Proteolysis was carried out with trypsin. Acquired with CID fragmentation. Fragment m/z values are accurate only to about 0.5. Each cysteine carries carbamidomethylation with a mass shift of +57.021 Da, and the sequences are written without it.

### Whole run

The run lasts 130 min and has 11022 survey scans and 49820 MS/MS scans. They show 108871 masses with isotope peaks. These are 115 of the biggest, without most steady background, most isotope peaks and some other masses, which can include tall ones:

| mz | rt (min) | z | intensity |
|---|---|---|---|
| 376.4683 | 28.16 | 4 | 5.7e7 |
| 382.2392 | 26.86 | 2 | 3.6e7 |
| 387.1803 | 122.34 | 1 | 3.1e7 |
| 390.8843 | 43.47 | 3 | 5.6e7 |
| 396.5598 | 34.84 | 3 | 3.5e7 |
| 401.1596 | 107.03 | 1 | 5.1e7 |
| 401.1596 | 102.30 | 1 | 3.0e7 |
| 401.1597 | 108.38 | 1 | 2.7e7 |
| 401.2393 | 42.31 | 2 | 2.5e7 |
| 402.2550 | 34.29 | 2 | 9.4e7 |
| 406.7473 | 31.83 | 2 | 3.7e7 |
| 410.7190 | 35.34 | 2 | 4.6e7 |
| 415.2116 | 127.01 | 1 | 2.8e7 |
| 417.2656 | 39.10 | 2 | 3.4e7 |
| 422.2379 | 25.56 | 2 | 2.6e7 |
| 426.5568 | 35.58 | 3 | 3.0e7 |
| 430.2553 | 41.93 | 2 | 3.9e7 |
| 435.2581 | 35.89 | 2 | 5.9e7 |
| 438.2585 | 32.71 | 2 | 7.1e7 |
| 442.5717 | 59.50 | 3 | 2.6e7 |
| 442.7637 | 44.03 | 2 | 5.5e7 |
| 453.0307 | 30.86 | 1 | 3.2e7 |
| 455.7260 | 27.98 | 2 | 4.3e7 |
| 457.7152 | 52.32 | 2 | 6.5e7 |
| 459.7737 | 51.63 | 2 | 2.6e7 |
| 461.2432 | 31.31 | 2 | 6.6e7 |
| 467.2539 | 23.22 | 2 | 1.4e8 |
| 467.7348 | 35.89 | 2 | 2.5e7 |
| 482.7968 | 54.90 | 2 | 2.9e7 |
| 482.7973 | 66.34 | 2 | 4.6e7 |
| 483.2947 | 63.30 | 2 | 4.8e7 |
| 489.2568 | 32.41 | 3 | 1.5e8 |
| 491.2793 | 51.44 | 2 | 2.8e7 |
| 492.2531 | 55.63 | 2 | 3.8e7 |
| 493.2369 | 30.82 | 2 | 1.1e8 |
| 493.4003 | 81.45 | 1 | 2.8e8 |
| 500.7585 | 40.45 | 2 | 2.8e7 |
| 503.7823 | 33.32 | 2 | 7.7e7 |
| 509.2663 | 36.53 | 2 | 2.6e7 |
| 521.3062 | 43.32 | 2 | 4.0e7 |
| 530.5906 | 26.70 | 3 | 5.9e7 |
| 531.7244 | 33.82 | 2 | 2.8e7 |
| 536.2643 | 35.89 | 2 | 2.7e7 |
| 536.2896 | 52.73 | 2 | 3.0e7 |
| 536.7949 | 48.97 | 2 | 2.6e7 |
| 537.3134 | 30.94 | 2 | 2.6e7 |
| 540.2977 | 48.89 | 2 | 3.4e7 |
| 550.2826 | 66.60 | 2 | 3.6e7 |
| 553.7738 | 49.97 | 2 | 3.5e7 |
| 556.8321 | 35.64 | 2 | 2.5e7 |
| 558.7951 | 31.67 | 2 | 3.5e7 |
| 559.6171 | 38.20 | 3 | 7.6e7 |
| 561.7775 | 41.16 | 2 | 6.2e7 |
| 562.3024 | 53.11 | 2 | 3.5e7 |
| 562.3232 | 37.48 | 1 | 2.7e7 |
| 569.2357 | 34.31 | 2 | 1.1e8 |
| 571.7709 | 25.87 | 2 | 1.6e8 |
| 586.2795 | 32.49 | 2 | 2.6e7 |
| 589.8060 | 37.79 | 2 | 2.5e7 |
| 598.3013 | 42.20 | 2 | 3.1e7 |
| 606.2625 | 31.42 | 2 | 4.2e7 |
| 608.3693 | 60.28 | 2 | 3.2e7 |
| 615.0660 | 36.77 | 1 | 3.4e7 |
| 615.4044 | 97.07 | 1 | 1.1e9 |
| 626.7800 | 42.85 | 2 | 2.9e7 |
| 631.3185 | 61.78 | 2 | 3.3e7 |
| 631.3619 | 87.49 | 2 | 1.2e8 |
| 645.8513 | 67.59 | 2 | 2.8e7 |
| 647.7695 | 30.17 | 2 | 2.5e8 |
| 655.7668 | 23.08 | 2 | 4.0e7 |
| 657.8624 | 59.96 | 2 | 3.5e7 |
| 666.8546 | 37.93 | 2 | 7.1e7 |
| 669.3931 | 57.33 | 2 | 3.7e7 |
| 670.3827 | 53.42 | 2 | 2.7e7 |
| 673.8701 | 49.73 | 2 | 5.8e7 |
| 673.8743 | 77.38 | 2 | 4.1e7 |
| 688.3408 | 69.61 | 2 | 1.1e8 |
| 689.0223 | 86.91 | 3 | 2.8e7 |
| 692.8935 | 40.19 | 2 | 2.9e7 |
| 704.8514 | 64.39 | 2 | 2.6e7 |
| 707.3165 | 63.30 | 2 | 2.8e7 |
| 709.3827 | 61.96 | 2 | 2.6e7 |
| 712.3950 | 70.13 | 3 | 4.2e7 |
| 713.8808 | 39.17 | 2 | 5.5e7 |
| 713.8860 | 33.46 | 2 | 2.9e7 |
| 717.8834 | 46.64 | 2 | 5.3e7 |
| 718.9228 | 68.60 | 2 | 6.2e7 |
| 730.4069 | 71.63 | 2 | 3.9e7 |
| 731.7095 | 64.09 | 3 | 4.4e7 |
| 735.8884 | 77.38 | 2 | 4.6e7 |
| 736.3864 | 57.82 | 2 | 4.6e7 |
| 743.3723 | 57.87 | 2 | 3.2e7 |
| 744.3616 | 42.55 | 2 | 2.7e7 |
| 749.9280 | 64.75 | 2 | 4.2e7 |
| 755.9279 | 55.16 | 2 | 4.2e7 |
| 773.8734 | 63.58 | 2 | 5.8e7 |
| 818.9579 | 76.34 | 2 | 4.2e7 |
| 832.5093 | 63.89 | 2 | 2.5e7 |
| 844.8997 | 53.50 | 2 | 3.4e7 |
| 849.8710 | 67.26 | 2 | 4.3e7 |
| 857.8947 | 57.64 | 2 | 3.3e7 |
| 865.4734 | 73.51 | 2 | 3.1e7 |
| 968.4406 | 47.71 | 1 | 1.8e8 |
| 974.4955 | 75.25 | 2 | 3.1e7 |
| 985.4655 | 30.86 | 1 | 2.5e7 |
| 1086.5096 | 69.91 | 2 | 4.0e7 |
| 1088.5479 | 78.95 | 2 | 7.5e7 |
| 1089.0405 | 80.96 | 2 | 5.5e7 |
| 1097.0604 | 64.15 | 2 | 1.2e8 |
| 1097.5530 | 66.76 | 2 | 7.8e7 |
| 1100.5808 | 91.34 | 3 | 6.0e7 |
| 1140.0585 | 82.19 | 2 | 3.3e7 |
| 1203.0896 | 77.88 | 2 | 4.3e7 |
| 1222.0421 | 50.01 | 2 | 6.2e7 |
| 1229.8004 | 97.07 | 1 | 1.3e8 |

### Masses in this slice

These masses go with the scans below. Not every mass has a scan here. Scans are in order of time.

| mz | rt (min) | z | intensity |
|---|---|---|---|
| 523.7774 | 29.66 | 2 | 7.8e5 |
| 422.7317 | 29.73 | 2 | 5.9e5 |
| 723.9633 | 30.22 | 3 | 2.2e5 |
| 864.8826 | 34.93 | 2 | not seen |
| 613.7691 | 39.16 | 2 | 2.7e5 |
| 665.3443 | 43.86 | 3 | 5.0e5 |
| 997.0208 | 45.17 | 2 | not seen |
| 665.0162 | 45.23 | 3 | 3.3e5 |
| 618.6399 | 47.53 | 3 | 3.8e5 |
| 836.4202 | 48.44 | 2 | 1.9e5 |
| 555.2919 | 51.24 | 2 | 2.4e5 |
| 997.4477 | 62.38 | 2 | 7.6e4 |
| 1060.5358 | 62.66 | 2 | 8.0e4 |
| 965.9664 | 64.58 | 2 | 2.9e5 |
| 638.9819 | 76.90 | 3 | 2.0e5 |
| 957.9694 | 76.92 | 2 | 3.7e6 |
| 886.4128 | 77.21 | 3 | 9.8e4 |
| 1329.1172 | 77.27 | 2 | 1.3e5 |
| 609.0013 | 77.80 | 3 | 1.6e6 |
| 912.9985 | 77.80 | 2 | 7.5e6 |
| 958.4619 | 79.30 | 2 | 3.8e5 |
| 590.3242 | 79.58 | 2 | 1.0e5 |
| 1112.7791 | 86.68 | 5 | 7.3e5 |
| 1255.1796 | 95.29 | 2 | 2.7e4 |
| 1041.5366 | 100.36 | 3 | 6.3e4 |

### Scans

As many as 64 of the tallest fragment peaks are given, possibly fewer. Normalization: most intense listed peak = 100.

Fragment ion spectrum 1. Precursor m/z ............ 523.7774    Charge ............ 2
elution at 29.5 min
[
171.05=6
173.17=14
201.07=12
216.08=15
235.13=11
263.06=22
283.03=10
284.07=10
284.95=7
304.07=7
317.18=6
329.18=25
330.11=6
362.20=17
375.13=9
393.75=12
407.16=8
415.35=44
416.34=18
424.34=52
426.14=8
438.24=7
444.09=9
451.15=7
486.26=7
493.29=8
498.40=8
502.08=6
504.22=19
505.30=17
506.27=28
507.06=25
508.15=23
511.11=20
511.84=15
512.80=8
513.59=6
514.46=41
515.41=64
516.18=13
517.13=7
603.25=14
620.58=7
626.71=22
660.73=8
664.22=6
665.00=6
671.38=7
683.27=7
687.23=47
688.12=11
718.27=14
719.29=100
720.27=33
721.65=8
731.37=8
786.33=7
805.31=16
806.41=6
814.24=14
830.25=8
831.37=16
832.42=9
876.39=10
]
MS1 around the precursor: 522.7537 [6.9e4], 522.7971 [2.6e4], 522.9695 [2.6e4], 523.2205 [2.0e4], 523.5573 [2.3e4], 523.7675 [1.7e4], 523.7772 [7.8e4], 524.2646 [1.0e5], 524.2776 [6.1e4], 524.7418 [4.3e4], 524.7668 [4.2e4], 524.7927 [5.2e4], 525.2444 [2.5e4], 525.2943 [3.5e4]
Peaks accounted for: precursor-H2O++ = 514.46, b4 = 329.18, y4 = 504.22, y7 = 805.31, y5 = 603.25, y6 = 718.27, y8 = 876.39, y3 = 375.13, b5 = 444.09, b5-H2O = 426.14, y4-H2O = 486.26, b2 = 171.05, y7 isotope = 806.41
Top candidate: LGASDVEVTR (prob. 99%)

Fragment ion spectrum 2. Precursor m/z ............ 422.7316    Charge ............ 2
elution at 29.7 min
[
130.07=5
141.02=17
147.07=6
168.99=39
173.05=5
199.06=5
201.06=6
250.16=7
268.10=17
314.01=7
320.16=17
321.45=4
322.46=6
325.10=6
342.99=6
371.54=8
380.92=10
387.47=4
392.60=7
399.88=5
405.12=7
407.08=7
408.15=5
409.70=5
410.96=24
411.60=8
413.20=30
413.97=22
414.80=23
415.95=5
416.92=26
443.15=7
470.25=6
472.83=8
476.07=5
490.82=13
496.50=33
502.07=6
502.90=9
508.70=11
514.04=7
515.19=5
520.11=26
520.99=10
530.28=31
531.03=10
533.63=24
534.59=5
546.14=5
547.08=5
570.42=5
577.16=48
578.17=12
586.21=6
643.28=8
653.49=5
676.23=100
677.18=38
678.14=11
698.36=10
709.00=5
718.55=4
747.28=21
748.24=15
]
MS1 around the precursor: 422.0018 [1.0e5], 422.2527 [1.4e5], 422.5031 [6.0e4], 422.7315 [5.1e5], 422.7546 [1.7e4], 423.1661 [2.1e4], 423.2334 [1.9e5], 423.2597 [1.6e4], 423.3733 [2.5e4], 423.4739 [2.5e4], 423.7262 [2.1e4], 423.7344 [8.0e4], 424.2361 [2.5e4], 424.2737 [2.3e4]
Peaks accounted for: y6 = 676.23, y5 = 577.16, b2 = 168.99, y6 isotope = 677.18, y4 = 520.11, y7 = 747.28, b3 = 268.10, a2 = 141.02, y5 isotope = 578.17, b7 = 698.36, y4 isotope = 520.99, b3-H2O = 250.16, b4 = 325.10, y1 = 147.07, y4-H2O = 502.07, y1-NH3 = 130.07
Top candidate: PAVGPFEK (prob. 98%)

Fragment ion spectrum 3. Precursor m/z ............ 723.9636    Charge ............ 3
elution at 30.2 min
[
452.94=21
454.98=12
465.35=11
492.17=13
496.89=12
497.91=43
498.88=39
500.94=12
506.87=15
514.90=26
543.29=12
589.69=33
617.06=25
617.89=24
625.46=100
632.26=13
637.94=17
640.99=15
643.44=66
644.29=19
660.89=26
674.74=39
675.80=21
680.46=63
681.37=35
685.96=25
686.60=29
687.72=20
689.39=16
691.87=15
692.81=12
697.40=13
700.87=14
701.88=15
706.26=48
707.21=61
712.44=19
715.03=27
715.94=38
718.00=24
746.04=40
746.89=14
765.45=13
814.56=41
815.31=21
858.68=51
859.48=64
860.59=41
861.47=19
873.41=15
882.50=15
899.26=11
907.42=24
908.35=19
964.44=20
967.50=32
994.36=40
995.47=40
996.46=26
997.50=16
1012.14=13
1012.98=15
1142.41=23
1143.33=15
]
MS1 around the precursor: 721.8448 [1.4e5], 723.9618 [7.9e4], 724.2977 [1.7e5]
Peaks accounted for: y18+++ = 643.44, y14+++ = 497.91, y15++ = 814.56, y14++ = 746.04, b10++ or y8++ = 514.90, y17++ = 907.42, y10 or b12 = 1142.41, y18++ = 964.44, b9-H2O or b17-H2O++ = 873.41, b17++ = 882.50, b14++ = 700.87, b15++ = 765.45, y7 = 899.26
Top candidate: (+42.01)-AENGEHGGPHGGEEESFMEK (prob. 99%)

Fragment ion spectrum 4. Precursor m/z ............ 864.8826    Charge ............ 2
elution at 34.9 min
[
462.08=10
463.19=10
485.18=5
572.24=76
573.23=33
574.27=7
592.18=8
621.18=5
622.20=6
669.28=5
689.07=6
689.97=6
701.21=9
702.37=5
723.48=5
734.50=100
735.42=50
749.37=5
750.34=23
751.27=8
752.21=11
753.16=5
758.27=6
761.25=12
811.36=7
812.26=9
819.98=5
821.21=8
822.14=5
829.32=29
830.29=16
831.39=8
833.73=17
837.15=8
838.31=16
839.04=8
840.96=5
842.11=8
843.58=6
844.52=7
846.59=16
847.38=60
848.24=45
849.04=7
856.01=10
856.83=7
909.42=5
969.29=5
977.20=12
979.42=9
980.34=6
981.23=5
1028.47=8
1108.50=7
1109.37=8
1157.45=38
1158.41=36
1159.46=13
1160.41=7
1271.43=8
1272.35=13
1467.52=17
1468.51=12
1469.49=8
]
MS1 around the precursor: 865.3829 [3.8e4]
Peaks accounted for: y12++ = 734.50, b6 = 750.34, y12 = 1467.52, y12 isotope = 1468.51, b8 = 977.20, y6 = 752.21, precursor-H2O++ = 856.01, y8 = 979.42, y10 = 1271.43, a9 = 1109.37, y5 = 592.18, b6 isotope = 751.27, y9 = 1108.50, y8 isotope = 980.34, y6 isotope = 753.16, b5 = 621.18
Top candidate: TCPVYENICTSQEK (prob. 90%)

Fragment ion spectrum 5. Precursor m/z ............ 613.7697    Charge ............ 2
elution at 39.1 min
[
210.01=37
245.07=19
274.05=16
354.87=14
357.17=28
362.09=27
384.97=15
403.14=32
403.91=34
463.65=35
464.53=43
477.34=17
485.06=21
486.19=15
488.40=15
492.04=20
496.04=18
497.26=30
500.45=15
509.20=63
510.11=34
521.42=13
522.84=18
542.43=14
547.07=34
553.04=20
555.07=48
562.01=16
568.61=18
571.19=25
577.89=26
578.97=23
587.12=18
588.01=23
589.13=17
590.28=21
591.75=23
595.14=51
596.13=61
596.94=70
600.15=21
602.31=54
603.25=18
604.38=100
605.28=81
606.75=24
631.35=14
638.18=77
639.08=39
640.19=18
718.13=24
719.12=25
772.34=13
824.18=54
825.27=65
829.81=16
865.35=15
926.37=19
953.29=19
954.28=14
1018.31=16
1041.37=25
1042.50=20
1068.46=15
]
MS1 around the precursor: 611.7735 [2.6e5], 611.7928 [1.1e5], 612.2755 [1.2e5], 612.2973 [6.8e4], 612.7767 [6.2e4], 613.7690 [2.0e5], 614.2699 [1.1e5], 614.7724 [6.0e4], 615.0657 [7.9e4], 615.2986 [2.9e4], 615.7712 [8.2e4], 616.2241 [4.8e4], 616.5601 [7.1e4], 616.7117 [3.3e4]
Peaks accounted for: precursor-H2O++ = 604.38, y5 = 638.18, y4 = 509.20, y6 = 824.18, y5 isotope = 639.08, b4 = 403.14, y3 = 362.09, b5-H2O = 571.19, b6 = 718.13, y7 = 953.29, y7++ = 477.34, b3 = 274.05, b7 = 865.35, y8 = 1068.46, b4-H2O = 384.97, y7 isotope = 954.28
Top candidate: TGDEWEFNTK (prob. 99%)

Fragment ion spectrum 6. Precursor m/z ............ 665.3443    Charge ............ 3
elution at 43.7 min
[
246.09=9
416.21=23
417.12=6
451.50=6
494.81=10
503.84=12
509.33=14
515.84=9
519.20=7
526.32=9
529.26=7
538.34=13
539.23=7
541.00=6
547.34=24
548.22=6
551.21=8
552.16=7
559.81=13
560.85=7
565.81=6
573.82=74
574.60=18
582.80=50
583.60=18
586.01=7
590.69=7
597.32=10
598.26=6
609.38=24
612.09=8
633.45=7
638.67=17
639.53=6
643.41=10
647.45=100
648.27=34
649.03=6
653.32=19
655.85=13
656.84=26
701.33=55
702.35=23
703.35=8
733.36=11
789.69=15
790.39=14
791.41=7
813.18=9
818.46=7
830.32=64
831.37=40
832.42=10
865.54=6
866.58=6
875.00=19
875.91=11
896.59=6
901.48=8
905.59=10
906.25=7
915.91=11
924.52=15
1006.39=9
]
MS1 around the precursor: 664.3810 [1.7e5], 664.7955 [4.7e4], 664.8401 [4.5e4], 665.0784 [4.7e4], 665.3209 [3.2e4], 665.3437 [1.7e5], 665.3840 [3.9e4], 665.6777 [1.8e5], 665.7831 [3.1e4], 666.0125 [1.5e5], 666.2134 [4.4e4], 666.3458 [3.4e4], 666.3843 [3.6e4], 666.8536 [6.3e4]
Peaks accounted for: b13++ = 647.45, b12-H2O++ = 573.82, y8 = 830.32, y7 = 701.33, b12++ = 582.80, y8 isotope = 831.37, b11++ = 547.34, y4 = 416.21, y7 isotope = 702.35, b18++ = 875.00, b19++ = 924.52, b16++ = 789.69, b11-H2O++ = 538.34, b10++ = 503.84, b15++ = 733.36, y18++ = 905.59, y10++ or b10-H2O++ = 494.81, y16++ = 813.18, b10 = 1006.39, y2 = 246.09, y9 = 901.48, y5 = 529.26, b17++ = 818.46, y4 isotope = 417.12
Top candidate: AINAAHVEAESAEN(+0.98)GIGLVK (prob. 98%)

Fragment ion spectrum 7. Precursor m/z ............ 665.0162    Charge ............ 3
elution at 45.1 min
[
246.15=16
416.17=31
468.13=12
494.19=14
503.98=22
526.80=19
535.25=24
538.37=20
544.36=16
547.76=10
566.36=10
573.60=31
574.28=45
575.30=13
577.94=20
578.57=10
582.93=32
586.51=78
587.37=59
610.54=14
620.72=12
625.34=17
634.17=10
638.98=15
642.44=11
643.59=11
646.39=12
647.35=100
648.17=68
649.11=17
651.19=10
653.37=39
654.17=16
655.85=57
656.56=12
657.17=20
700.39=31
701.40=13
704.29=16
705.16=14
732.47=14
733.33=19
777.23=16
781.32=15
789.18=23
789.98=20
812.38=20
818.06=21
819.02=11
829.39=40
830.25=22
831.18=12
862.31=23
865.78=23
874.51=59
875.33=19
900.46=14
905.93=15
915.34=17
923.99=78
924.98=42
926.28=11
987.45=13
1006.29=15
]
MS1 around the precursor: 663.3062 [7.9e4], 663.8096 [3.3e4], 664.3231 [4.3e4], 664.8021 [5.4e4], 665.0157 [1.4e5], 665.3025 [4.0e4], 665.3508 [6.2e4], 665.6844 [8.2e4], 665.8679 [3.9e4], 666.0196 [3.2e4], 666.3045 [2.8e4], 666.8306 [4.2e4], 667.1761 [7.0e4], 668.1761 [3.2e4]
Compared with scan 6, the neutral mass is about 0.98 Da lighter. Recurring here: that scan's b10, b10++, b12++, b13++, b17++, b18++, y2 and y4.
Peaks accounted for: b13++ = 647.35, y6 = 586.51, b19++ = 923.99, b18++ = 874.51, y8 = 829.39, b12++ = 582.93, y7 = 700.39, y4 = 416.17, y8 isotope = 830.25, b10++ = 503.98, b17++ = 818.06, b11-H2O++ = 538.37, y16++ or y8-NH3 = 812.38, b14++ = 704.29, y15++ = 777.23, y2 = 246.15, b10 = 1006.29, y9 = 900.46, y10++ = 494.19, y7 isotope = 701.40, y10 = 987.45
Top candidate: AINAAHVEAESAENGIGLVK (prob. 99%)

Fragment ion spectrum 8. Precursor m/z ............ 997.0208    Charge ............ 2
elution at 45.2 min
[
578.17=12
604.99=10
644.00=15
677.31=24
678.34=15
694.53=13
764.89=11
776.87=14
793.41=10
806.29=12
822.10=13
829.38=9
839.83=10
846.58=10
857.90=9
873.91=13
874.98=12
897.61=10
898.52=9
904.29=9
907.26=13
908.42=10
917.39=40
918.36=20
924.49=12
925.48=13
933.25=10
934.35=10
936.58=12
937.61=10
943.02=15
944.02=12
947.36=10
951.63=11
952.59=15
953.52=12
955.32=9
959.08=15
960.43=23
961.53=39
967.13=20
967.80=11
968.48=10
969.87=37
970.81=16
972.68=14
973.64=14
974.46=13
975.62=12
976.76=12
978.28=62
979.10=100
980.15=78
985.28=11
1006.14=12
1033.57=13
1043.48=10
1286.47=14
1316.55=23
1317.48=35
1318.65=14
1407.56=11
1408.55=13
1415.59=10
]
Peaks accounted for: y19++ = 961.53, b7 = 677.31, y13 = 1316.55, y15++ = 776.87, b6 = 578.17, b8 = 806.29, b14 = 1407.56, y14 = 1415.59, y8 = 829.38
Top candidate: AINAAHVEAESAENGIGLVK (prob. 90%)

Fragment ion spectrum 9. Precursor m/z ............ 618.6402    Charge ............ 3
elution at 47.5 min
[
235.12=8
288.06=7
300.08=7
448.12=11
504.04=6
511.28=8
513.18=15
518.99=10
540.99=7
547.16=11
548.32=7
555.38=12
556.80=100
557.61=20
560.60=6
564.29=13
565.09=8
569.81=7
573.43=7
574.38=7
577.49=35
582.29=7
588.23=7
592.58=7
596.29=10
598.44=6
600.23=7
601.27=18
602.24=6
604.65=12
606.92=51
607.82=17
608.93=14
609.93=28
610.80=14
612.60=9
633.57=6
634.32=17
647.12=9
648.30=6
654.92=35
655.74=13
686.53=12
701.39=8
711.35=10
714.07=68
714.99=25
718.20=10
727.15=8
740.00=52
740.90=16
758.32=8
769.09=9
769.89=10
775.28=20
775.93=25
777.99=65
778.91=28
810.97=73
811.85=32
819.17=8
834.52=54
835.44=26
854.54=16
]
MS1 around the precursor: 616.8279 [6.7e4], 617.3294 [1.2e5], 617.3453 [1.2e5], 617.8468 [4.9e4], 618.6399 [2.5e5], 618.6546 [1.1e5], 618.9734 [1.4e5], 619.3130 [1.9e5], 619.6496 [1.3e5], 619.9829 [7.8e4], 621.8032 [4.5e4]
Peaks accounted for: none
Top candidate: unidentified

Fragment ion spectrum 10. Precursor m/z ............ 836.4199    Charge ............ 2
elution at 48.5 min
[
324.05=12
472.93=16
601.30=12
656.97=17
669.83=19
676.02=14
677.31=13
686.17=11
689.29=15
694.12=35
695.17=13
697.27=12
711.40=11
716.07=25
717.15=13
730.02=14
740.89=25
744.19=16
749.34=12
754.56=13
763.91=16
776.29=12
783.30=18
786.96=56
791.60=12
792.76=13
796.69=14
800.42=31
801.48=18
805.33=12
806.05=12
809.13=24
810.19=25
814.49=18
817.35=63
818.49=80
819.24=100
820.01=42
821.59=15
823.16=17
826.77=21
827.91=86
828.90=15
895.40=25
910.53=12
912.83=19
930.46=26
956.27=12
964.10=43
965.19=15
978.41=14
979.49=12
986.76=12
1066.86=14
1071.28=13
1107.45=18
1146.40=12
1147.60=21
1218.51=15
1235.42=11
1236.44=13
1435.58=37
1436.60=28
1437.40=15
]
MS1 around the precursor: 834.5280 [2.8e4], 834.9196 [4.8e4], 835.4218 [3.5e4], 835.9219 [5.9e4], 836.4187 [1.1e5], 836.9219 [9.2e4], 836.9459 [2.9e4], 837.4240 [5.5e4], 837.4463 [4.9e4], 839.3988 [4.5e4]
Peaks accounted for: y14++ = 786.96, y13 = 1435.58, b6 = 694.12, y7 = 716.07, y10 = 1107.45, b7-H2O = 823.16, y11-NH3 = 1218.51, y9 = 978.41, b9 = 1071.28, y7 isotope = 717.15, b6 isotope = 695.17, b6-NH3 = 677.31, b8 = 956.27, y6 = 601.30, b3 = 324.05, y11 = 1235.42
Top candidate: VHSIQEFDDALQAAK (prob. 99%)

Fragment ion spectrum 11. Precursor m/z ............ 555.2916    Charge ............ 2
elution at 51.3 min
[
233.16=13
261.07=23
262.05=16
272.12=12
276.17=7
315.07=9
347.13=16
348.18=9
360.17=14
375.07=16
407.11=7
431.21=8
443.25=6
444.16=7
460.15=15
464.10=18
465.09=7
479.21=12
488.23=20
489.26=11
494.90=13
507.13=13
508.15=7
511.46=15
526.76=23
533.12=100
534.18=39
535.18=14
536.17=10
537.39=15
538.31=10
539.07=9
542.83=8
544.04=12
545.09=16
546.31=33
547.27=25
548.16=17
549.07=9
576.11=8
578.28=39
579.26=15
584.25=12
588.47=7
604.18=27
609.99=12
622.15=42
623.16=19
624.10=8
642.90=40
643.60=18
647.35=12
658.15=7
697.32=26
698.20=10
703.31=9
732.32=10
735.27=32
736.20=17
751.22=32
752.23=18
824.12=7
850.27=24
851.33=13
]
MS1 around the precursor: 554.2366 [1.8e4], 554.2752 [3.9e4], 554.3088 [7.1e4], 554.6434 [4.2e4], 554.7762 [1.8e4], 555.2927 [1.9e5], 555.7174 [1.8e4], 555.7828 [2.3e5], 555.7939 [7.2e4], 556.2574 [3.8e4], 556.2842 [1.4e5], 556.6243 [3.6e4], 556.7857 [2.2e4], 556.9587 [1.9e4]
Peaks accounted for: y5 = 622.15, precursor-H2O++ = 546.31, y6 = 735.27, y5-H2O = 604.18, b5 = 488.23, y5 isotope = 623.16, y6 isotope = 736.20, b4 = 375.07, b3 = 262.05, a4 = 347.13, y4 = 535.18, b7 = 703.31, y3 = 407.11, y8-H2O++ = 444.16, y2 = 276.17
Top candidate: FGGLLSQMTR (prob. 99%)

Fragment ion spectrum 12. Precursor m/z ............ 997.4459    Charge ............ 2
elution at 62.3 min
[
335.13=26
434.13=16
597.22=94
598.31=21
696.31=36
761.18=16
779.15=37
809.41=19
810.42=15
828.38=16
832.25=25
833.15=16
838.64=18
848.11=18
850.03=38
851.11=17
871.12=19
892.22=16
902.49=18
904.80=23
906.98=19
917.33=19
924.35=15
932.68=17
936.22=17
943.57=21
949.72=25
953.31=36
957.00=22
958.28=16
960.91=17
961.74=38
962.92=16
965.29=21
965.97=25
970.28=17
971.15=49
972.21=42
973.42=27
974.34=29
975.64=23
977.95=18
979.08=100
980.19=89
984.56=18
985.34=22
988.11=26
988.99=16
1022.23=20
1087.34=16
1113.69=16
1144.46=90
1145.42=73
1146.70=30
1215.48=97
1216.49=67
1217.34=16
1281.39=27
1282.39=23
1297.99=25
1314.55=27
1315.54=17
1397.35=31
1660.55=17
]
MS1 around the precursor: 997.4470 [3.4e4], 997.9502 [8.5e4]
Peaks accounted for: y11 = 1215.48, y5 = 597.22, y10 = 1144.46, y10 isotope = 1145.42, y11 isotope = 1216.49, b8 = 850.03, b7 = 779.15, y6 = 696.31, b13 = 1397.35, y12 = 1314.55, y3 = 335.13, b8-H2O = 832.25, y5 isotope = 598.31, b10 = 1022.23, y7 = 809.41, y12 isotope = 1315.54, b8 isotope = 851.11, b7-H2O = 761.18, b8-H2O isotope = 833.15, y4 = 434.13, y9 = 1087.34
Top candidate: MEDSGCVAGDYLVYVSTK (prob. 99%)

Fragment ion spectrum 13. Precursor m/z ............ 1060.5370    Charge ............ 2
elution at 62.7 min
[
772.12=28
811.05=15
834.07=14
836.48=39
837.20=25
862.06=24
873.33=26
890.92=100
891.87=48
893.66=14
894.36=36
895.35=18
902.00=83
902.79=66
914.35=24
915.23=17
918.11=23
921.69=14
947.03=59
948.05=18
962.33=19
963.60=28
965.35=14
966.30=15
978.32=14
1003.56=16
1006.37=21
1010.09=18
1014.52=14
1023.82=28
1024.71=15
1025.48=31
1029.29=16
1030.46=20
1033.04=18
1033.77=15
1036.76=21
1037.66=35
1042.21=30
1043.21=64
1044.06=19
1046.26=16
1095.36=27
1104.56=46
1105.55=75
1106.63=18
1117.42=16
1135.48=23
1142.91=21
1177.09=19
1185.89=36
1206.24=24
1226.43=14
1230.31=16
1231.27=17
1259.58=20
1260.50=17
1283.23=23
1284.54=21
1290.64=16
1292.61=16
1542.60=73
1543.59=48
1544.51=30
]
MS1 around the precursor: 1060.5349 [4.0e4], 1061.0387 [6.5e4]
Peaks accounted for: b9 = 894.36, b8 = 837.20, y8 = 914.35, b12 = 1135.48, b9 isotope = 895.35, y8 isotope = 915.23, b12-H2O = 1117.42, b10 = 965.35, y12 = 1226.43
Top candidate: HIEEASGLGAVAAGAYALYEK (prob. 90%)

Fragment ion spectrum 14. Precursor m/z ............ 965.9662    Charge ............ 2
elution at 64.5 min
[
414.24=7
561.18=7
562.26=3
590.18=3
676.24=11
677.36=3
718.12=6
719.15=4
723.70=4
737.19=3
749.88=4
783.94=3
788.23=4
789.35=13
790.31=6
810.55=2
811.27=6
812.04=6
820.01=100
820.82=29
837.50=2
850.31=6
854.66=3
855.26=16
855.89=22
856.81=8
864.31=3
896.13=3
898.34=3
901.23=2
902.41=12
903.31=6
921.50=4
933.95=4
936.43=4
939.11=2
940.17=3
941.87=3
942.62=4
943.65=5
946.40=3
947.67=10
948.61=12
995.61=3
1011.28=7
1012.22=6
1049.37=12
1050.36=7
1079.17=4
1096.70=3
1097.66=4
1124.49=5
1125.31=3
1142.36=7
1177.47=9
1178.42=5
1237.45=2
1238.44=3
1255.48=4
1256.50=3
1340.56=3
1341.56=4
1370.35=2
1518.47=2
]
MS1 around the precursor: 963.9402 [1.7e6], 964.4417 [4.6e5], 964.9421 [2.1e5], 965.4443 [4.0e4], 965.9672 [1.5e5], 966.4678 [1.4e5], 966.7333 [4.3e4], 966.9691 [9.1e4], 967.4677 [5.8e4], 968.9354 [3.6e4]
Peaks accounted for: y14++ = 820.01, y7 = 789.35, y9 = 1049.37, y8 = 902.41, y6 = 676.24, y10 = 1177.47, y5 = 561.18, b8-H2O = 1011.28, y9 isotope = 1050.36, b9 = 1142.36, y4 = 414.24, y7 isotope = 790.31, y8 isotope = 903.31, y10 isotope = 1178.42, b9-H2O = 1124.49, b10 = 1255.48, y11 = 1340.56, y5 isotope = 562.26, b7-H2O = 864.31, y6 isotope = 677.36, b10-NH3 = 1238.44, b10 isotope = 1256.50, b6-NH3 = 737.19, b10-H2O = 1237.45
Top candidate: EYPNSYQFIIDM(+15.99)PGLK (prob. 99%)

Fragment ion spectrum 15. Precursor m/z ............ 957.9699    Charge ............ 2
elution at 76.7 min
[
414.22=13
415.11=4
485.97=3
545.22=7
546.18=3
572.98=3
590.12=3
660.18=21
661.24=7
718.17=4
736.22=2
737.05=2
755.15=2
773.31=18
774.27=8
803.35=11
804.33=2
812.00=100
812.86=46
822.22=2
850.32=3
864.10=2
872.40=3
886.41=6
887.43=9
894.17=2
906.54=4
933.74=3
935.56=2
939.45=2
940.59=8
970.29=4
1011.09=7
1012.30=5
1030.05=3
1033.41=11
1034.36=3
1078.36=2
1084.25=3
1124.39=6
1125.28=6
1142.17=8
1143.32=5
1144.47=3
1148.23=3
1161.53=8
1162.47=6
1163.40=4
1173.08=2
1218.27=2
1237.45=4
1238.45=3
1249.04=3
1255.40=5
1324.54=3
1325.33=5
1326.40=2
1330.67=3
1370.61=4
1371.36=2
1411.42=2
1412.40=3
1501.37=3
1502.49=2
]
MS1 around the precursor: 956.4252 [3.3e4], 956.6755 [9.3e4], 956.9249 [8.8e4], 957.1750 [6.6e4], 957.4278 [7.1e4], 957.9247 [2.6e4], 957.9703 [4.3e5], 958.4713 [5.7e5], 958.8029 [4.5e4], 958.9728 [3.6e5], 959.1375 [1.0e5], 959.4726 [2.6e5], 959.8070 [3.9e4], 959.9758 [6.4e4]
Against scan 14, this peptide measures about 15.99 Da lighter. Shared peaks include scan 14's y4. Moved by the same mass: that scan's y5 to 545.22, y6 to 660.18, y7 to 773.31, y8 to 886.41, y9 to 1033.41.
Peaks accounted for: y14++ = 812.00, y6 = 660.18, y7 = 773.31, y4 = 414.22, y14-H2O++ or y14-NH3++ = 803.35, y9 = 1033.41, y10 = 1161.53, y7 isotope = 774.27, y6 isotope = 661.24, y5 = 545.22, y8 = 886.41, b9-H2O = 1124.39, y10 isotope = 1162.47, b10-H2O = 1237.45, y4 isotope = 415.11, b11 = 1370.61, y9 isotope = 1034.36, y11 = 1324.54, y5 isotope = 546.18, b6-H2O = 736.22
Top candidate: EYPNSYQFIIDMPGLK (prob. 99%)

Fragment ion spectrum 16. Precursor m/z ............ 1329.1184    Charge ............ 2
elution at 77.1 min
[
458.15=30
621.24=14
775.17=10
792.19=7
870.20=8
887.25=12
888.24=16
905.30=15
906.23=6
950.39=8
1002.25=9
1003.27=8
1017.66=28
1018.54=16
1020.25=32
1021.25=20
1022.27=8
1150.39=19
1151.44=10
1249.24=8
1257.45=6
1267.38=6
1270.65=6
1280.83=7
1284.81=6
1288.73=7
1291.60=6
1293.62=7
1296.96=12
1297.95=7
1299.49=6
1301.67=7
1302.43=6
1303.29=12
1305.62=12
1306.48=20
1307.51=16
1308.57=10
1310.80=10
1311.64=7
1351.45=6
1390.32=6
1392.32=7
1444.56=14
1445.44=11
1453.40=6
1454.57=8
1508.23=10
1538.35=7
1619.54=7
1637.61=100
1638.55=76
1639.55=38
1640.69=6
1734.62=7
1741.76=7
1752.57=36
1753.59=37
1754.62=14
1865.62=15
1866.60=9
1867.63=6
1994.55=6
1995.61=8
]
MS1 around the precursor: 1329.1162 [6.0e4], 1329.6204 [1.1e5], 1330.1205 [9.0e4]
Peaks accounted for: y15 = 1637.61, y15 isotope = 1638.55, y16 isotope = 1753.59, y16 = 1752.57, b9 = 1020.25, y4 = 458.15, y12 = 1306.48, y10 = 1150.39, y12 isotope = 1307.51, b8-NH3 = 888.24, b8 = 905.30, y17 = 1865.62, y5 = 621.24, b8-H2O = 887.25, y10 isotope = 1151.44, b7-NH3 = 775.17, y17 isotope = 1866.60, b9-H2O = 1002.25, y8 = 950.39, y11 = 1249.24, b7 = 792.19, y16-H2O = 1734.62, y13 = 1453.40, b12 = 1351.45, b8 isotope = 906.23, b13-H2O = 1390.32, y23-H2O++ = 1291.60
Top candidate: GDQTNFEIDPSFGVEASELYPDVK (prob. 99%)

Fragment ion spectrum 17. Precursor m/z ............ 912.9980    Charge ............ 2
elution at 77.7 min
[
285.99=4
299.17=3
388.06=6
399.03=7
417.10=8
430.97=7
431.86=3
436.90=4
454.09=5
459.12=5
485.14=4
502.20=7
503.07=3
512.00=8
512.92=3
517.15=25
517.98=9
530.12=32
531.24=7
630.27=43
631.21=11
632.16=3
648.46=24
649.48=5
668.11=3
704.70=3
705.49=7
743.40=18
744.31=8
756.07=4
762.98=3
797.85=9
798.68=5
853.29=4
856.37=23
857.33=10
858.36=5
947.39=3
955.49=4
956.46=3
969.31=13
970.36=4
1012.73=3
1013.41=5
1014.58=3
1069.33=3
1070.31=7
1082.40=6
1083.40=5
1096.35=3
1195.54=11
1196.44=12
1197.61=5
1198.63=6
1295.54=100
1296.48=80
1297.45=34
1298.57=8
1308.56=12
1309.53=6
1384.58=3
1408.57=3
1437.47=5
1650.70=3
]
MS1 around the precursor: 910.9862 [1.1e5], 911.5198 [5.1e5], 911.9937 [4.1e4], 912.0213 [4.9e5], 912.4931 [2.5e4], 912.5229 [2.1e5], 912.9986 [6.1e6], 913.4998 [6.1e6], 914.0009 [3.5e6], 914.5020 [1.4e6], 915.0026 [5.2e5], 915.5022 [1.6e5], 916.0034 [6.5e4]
Peaks accounted for: y12 = 1295.54, y12 isotope = 1296.48, y5 = 630.27, b5 = 530.12, y4 = 517.15, y12++ = 648.46, y7 = 856.37, y6 = 743.40, b10 = 969.31, b13 = 1308.56, y5 isotope = 631.21, b12 = 1195.54, y7 isotope = 857.33, y15++ = 797.85, y4 isotope = 517.98, b5-H2O = 512.00, b4 = 417.10, y6 isotope = 744.31, a5 = 502.20, b4-H2O = 399.03, b5 isotope = 531.24, y11 = 1198.63, b11 = 1082.40, b13 isotope = 1309.53, y3 = 388.06, b11 isotope = 1083.40, b9-NH3 = 853.29, y8 = 955.49, b10 isotope = 970.36, b5-H2O isotope = 512.92, y13++ = 704.70, y8 isotope = 956.46, b16 = 1650.70
Top candidate: MVADLPEGGVLLLENVR (prob. 99%)

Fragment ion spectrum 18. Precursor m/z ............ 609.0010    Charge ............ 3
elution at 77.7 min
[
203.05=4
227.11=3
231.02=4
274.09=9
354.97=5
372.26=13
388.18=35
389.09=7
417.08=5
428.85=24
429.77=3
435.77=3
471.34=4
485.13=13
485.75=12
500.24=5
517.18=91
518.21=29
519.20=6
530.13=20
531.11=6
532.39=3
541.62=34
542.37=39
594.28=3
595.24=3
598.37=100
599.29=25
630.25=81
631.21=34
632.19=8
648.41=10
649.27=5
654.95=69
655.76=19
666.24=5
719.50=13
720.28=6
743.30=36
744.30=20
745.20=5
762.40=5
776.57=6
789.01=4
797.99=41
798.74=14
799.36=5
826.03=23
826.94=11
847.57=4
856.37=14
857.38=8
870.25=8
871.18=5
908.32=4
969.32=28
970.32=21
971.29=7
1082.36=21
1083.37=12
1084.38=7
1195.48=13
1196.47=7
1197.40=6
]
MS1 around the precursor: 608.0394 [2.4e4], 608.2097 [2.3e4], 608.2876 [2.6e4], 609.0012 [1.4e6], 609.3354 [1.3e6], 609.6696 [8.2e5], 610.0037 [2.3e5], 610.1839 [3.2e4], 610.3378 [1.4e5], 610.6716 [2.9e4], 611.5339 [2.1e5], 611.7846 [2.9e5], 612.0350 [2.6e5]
The same neutral mass as scan 17, in a different charge state and at about the same time. The peaks in common include that scan's b12, y3, y4, y5, y6, y7, y12++ and y15++.
Peaks accounted for: b12++ = 598.37, y4 = 517.18, y5 = 630.25, b13++ = 654.95, y15++ = 797.99, y6 = 743.30, y3 = 388.18, b11++ = 541.62, y5 isotope = 631.21, y4 isotope = 518.21, b10 = 969.32, y7++ = 428.85, b16++ = 826.03, b11 = 1082.36, b10 isotope = 970.32, y6 isotope = 744.30, b5 = 530.13, y7 = 856.37, b10++ = 485.13, y6++ = 372.26, b12 = 1195.48, b14++ = 719.50, b11 isotope = 1083.37, y12++ = 648.41, y2 = 274.09, y7 isotope = 857.38, b9 = 870.25, b12 isotope = 1196.47, b5 isotope = 531.11, b9 isotope = 871.18, b4 = 417.08, y14++ = 762.40, b2 = 231.02, a2 = 203.05, y16++ = 847.57, b9++ = 435.77
Top candidate: MVADLPEGGVLLLENVR (prob. 99%)

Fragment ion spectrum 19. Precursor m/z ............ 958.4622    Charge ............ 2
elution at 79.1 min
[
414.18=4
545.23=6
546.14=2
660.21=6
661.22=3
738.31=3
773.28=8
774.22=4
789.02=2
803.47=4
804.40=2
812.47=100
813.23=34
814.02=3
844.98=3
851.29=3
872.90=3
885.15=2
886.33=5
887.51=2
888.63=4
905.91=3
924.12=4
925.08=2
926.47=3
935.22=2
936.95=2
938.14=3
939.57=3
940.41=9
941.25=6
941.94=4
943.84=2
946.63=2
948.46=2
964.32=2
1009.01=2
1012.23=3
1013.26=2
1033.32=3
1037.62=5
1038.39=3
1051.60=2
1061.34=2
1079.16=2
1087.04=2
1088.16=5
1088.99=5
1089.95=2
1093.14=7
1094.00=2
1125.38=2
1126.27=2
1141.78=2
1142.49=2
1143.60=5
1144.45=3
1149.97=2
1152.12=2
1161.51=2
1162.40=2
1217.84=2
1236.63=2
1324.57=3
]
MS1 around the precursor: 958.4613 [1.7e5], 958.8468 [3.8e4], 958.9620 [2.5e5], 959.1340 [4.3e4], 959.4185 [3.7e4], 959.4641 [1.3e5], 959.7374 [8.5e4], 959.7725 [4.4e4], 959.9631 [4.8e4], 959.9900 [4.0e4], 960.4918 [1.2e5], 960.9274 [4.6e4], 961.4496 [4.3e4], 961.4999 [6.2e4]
Relative to scan 15, the neutral mass is about 0.98 Da heavier. The peaks in common include that scan's y4, y5, y6, y7, y8, y10, y11 and y14++.
Peaks accounted for: y14++ = 812.47, y7 = 773.28, y5 = 545.23, y6 = 660.21, y8 = 886.33, y4 = 414.18, y7 isotope = 774.22, b8-H2O = 1012.23, y6 isotope = 661.22, y11 = 1324.57, b6-NH3 = 738.31, b9-H2O = 1125.38, y10 = 1161.51, b9-H2O isotope = 1126.27, y5 isotope = 546.14, y8 isotope = 887.51
Top candidate: EYPN(+0.98)SYQFIIDMPGLK (prob. 95%)

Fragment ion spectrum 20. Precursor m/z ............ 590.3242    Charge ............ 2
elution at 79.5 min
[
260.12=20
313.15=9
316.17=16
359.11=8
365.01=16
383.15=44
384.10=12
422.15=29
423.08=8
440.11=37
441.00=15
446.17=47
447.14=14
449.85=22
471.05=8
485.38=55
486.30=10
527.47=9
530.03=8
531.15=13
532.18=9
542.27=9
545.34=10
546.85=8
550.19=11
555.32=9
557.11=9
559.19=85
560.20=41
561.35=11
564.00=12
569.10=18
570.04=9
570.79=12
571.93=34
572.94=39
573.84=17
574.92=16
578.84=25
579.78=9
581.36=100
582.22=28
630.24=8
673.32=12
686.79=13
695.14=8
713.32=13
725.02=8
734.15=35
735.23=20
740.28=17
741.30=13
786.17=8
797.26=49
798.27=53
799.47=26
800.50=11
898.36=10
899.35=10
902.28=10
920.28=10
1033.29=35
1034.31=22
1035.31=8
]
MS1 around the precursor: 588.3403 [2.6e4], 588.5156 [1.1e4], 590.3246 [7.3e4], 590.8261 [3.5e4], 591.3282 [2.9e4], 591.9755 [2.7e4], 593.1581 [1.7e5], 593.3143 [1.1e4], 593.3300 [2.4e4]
Peaks accounted for: precursor-H2O++ = 581.36, y9++ = 485.38, y7 = 797.26, y4 = 446.17, b4 = 383.15, b5 = 440.11, b10 = 1033.29, b7 = 734.15, b5-H2O = 422.15, b10 isotope = 1034.31, y8++ = 449.85, b7 isotope = 735.23, y2 = 260.12, b6-H2O = 569.10, y6 = 740.28, b4-H2O = 365.01, b5 isotope = 441.00, y4 isotope = 447.14, b4 isotope = 384.10, y8 = 898.36, b9 = 920.28, b9-H2O = 902.28, y3 = 359.11
Top candidate: (-17.03)-QVATGFFSVIK (prob. 99%)

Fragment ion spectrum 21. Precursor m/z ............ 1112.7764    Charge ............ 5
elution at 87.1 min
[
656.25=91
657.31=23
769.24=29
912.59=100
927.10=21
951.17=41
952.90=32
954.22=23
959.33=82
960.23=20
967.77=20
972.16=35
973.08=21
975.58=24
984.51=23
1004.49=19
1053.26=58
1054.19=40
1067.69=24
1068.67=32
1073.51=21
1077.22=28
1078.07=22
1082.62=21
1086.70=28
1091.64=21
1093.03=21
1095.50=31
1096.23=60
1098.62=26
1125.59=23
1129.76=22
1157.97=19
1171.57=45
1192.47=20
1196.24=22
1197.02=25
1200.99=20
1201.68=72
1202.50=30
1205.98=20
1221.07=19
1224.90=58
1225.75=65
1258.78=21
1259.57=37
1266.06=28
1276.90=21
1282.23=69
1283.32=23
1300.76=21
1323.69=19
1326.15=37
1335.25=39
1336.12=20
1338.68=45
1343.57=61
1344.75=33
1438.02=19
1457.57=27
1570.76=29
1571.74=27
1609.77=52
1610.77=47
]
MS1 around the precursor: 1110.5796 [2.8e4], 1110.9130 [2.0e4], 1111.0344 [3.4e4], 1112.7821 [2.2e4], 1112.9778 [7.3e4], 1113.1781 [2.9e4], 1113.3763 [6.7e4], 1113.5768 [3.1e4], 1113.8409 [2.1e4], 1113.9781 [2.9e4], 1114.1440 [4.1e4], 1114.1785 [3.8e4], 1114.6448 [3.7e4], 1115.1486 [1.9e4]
Peaks accounted for: none
Top candidate: no confident match

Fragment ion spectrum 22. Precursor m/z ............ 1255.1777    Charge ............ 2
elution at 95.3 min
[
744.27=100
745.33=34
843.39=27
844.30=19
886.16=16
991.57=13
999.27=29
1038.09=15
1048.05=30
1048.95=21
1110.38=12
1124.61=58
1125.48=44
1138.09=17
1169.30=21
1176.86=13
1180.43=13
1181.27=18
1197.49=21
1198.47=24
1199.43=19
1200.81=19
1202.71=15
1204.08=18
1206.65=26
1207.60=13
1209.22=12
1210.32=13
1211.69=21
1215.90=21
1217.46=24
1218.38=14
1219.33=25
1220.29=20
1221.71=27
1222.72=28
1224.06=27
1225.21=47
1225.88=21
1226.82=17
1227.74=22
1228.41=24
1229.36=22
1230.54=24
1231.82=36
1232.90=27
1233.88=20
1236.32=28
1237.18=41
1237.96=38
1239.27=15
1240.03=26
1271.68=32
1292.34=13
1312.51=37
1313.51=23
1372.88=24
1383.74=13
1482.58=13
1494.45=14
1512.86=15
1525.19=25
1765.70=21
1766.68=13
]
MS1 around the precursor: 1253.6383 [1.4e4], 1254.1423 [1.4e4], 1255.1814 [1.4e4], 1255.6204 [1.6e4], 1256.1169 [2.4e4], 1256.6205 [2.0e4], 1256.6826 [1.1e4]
Peaks accounted for: y6 = 744.27, y10 = 1124.61, y10 isotope = 1125.48, y12 = 1312.51, y6 isotope = 745.33, y7 = 843.39, y12 isotope = 1313.51, b16 = 1765.70, b10 = 1197.49, y21++ = 1211.69, y7 isotope = 844.30, y20++ = 1138.09, y14 = 1512.86, b10-NH3 = 1180.43, b16 isotope = 1766.68, b13 = 1482.58
Top candidate: SFWINYVSSLSTPLAVPLVYPR (prob. 60%)

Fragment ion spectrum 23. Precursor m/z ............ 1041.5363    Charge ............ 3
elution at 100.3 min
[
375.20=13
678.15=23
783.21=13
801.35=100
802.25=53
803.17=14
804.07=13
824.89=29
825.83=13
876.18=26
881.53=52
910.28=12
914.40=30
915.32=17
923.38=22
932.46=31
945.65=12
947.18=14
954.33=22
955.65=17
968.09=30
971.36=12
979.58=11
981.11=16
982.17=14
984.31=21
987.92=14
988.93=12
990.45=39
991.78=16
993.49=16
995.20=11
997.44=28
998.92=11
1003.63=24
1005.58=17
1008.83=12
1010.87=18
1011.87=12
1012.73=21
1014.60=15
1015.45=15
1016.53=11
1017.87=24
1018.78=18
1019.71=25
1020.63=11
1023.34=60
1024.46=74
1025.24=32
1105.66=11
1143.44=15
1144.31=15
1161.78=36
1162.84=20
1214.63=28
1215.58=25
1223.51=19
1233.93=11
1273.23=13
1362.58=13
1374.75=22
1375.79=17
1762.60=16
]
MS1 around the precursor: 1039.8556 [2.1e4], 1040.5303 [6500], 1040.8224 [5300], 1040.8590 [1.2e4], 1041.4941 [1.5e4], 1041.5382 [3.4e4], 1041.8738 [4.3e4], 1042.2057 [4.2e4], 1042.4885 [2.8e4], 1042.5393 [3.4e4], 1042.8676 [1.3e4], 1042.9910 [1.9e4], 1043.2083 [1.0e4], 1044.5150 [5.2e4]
Peaks accounted for: y7 = 801.35, y7 isotope = 802.25, b17++ = 881.53, b19++ = 990.45, b22++ = 1161.78, y8 = 914.40, b16++ = 824.89, y11 = 1214.63, y11 isotope = 1215.58, b7 = 678.15, b26++ = 1374.75, y22++ = 1223.51, y8 isotope = 915.32, y10 = 1143.44, y3 = 375.20
Top candidate: VAFSSADPGLQILDYALFANDLPSEIVEK (prob. 90%)

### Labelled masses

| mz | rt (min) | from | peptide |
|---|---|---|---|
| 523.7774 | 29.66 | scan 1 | LGASDVEVTR |
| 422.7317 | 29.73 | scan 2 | PAVGPFEK |
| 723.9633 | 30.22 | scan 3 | (+42.01)-AENGEHGGPHGGEEESFMEK |
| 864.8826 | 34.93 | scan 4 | TCPVYENICTSQEK |
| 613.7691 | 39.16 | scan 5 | TGDEWEFNTK |
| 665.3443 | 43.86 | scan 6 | AINAAHVEAESAEN(+0.98)GIGLVK |
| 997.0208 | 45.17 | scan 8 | AINAAHVEAESAENGIGLVK |
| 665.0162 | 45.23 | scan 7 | AINAAHVEAESAENGIGLVK |
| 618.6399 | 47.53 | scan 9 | unknown |
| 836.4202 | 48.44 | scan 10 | VHSIQEFDDALQAAK |
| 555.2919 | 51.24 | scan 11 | FGGLLSQMTR |
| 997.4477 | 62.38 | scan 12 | MEDSGCVAGDYLVYVSTK |
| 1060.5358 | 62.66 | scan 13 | HIEEASGLGAVAAGAYALYEK |
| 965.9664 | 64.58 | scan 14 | EYPNSYQFIIDM(+15.99)PGLK |
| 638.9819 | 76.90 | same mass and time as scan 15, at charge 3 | EYPNSYQFIIDMPGLK |
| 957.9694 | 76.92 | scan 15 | EYPNSYQFIIDMPGLK |
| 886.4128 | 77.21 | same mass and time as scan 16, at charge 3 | GDQTNFEIDPSFGVEASELYPDVK |
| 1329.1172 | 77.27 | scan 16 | GDQTNFEIDPSFGVEASELYPDVK |
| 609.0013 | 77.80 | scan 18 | MVADLPEGGVLLLENVR |
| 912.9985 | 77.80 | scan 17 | MVADLPEGGVLLLENVR |
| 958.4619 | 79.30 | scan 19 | EYPN(+0.98)SYQFIIDMPGLK |
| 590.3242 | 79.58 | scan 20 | (-17.03)-QVATGFFSVIK |
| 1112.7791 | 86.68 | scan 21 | unknown |
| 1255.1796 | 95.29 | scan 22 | SFWINYVSSLSTPLAVPLVYPR (uncertain) |
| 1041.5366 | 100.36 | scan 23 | VAFSSADPGLQILDYALFANDLPSEIVEK |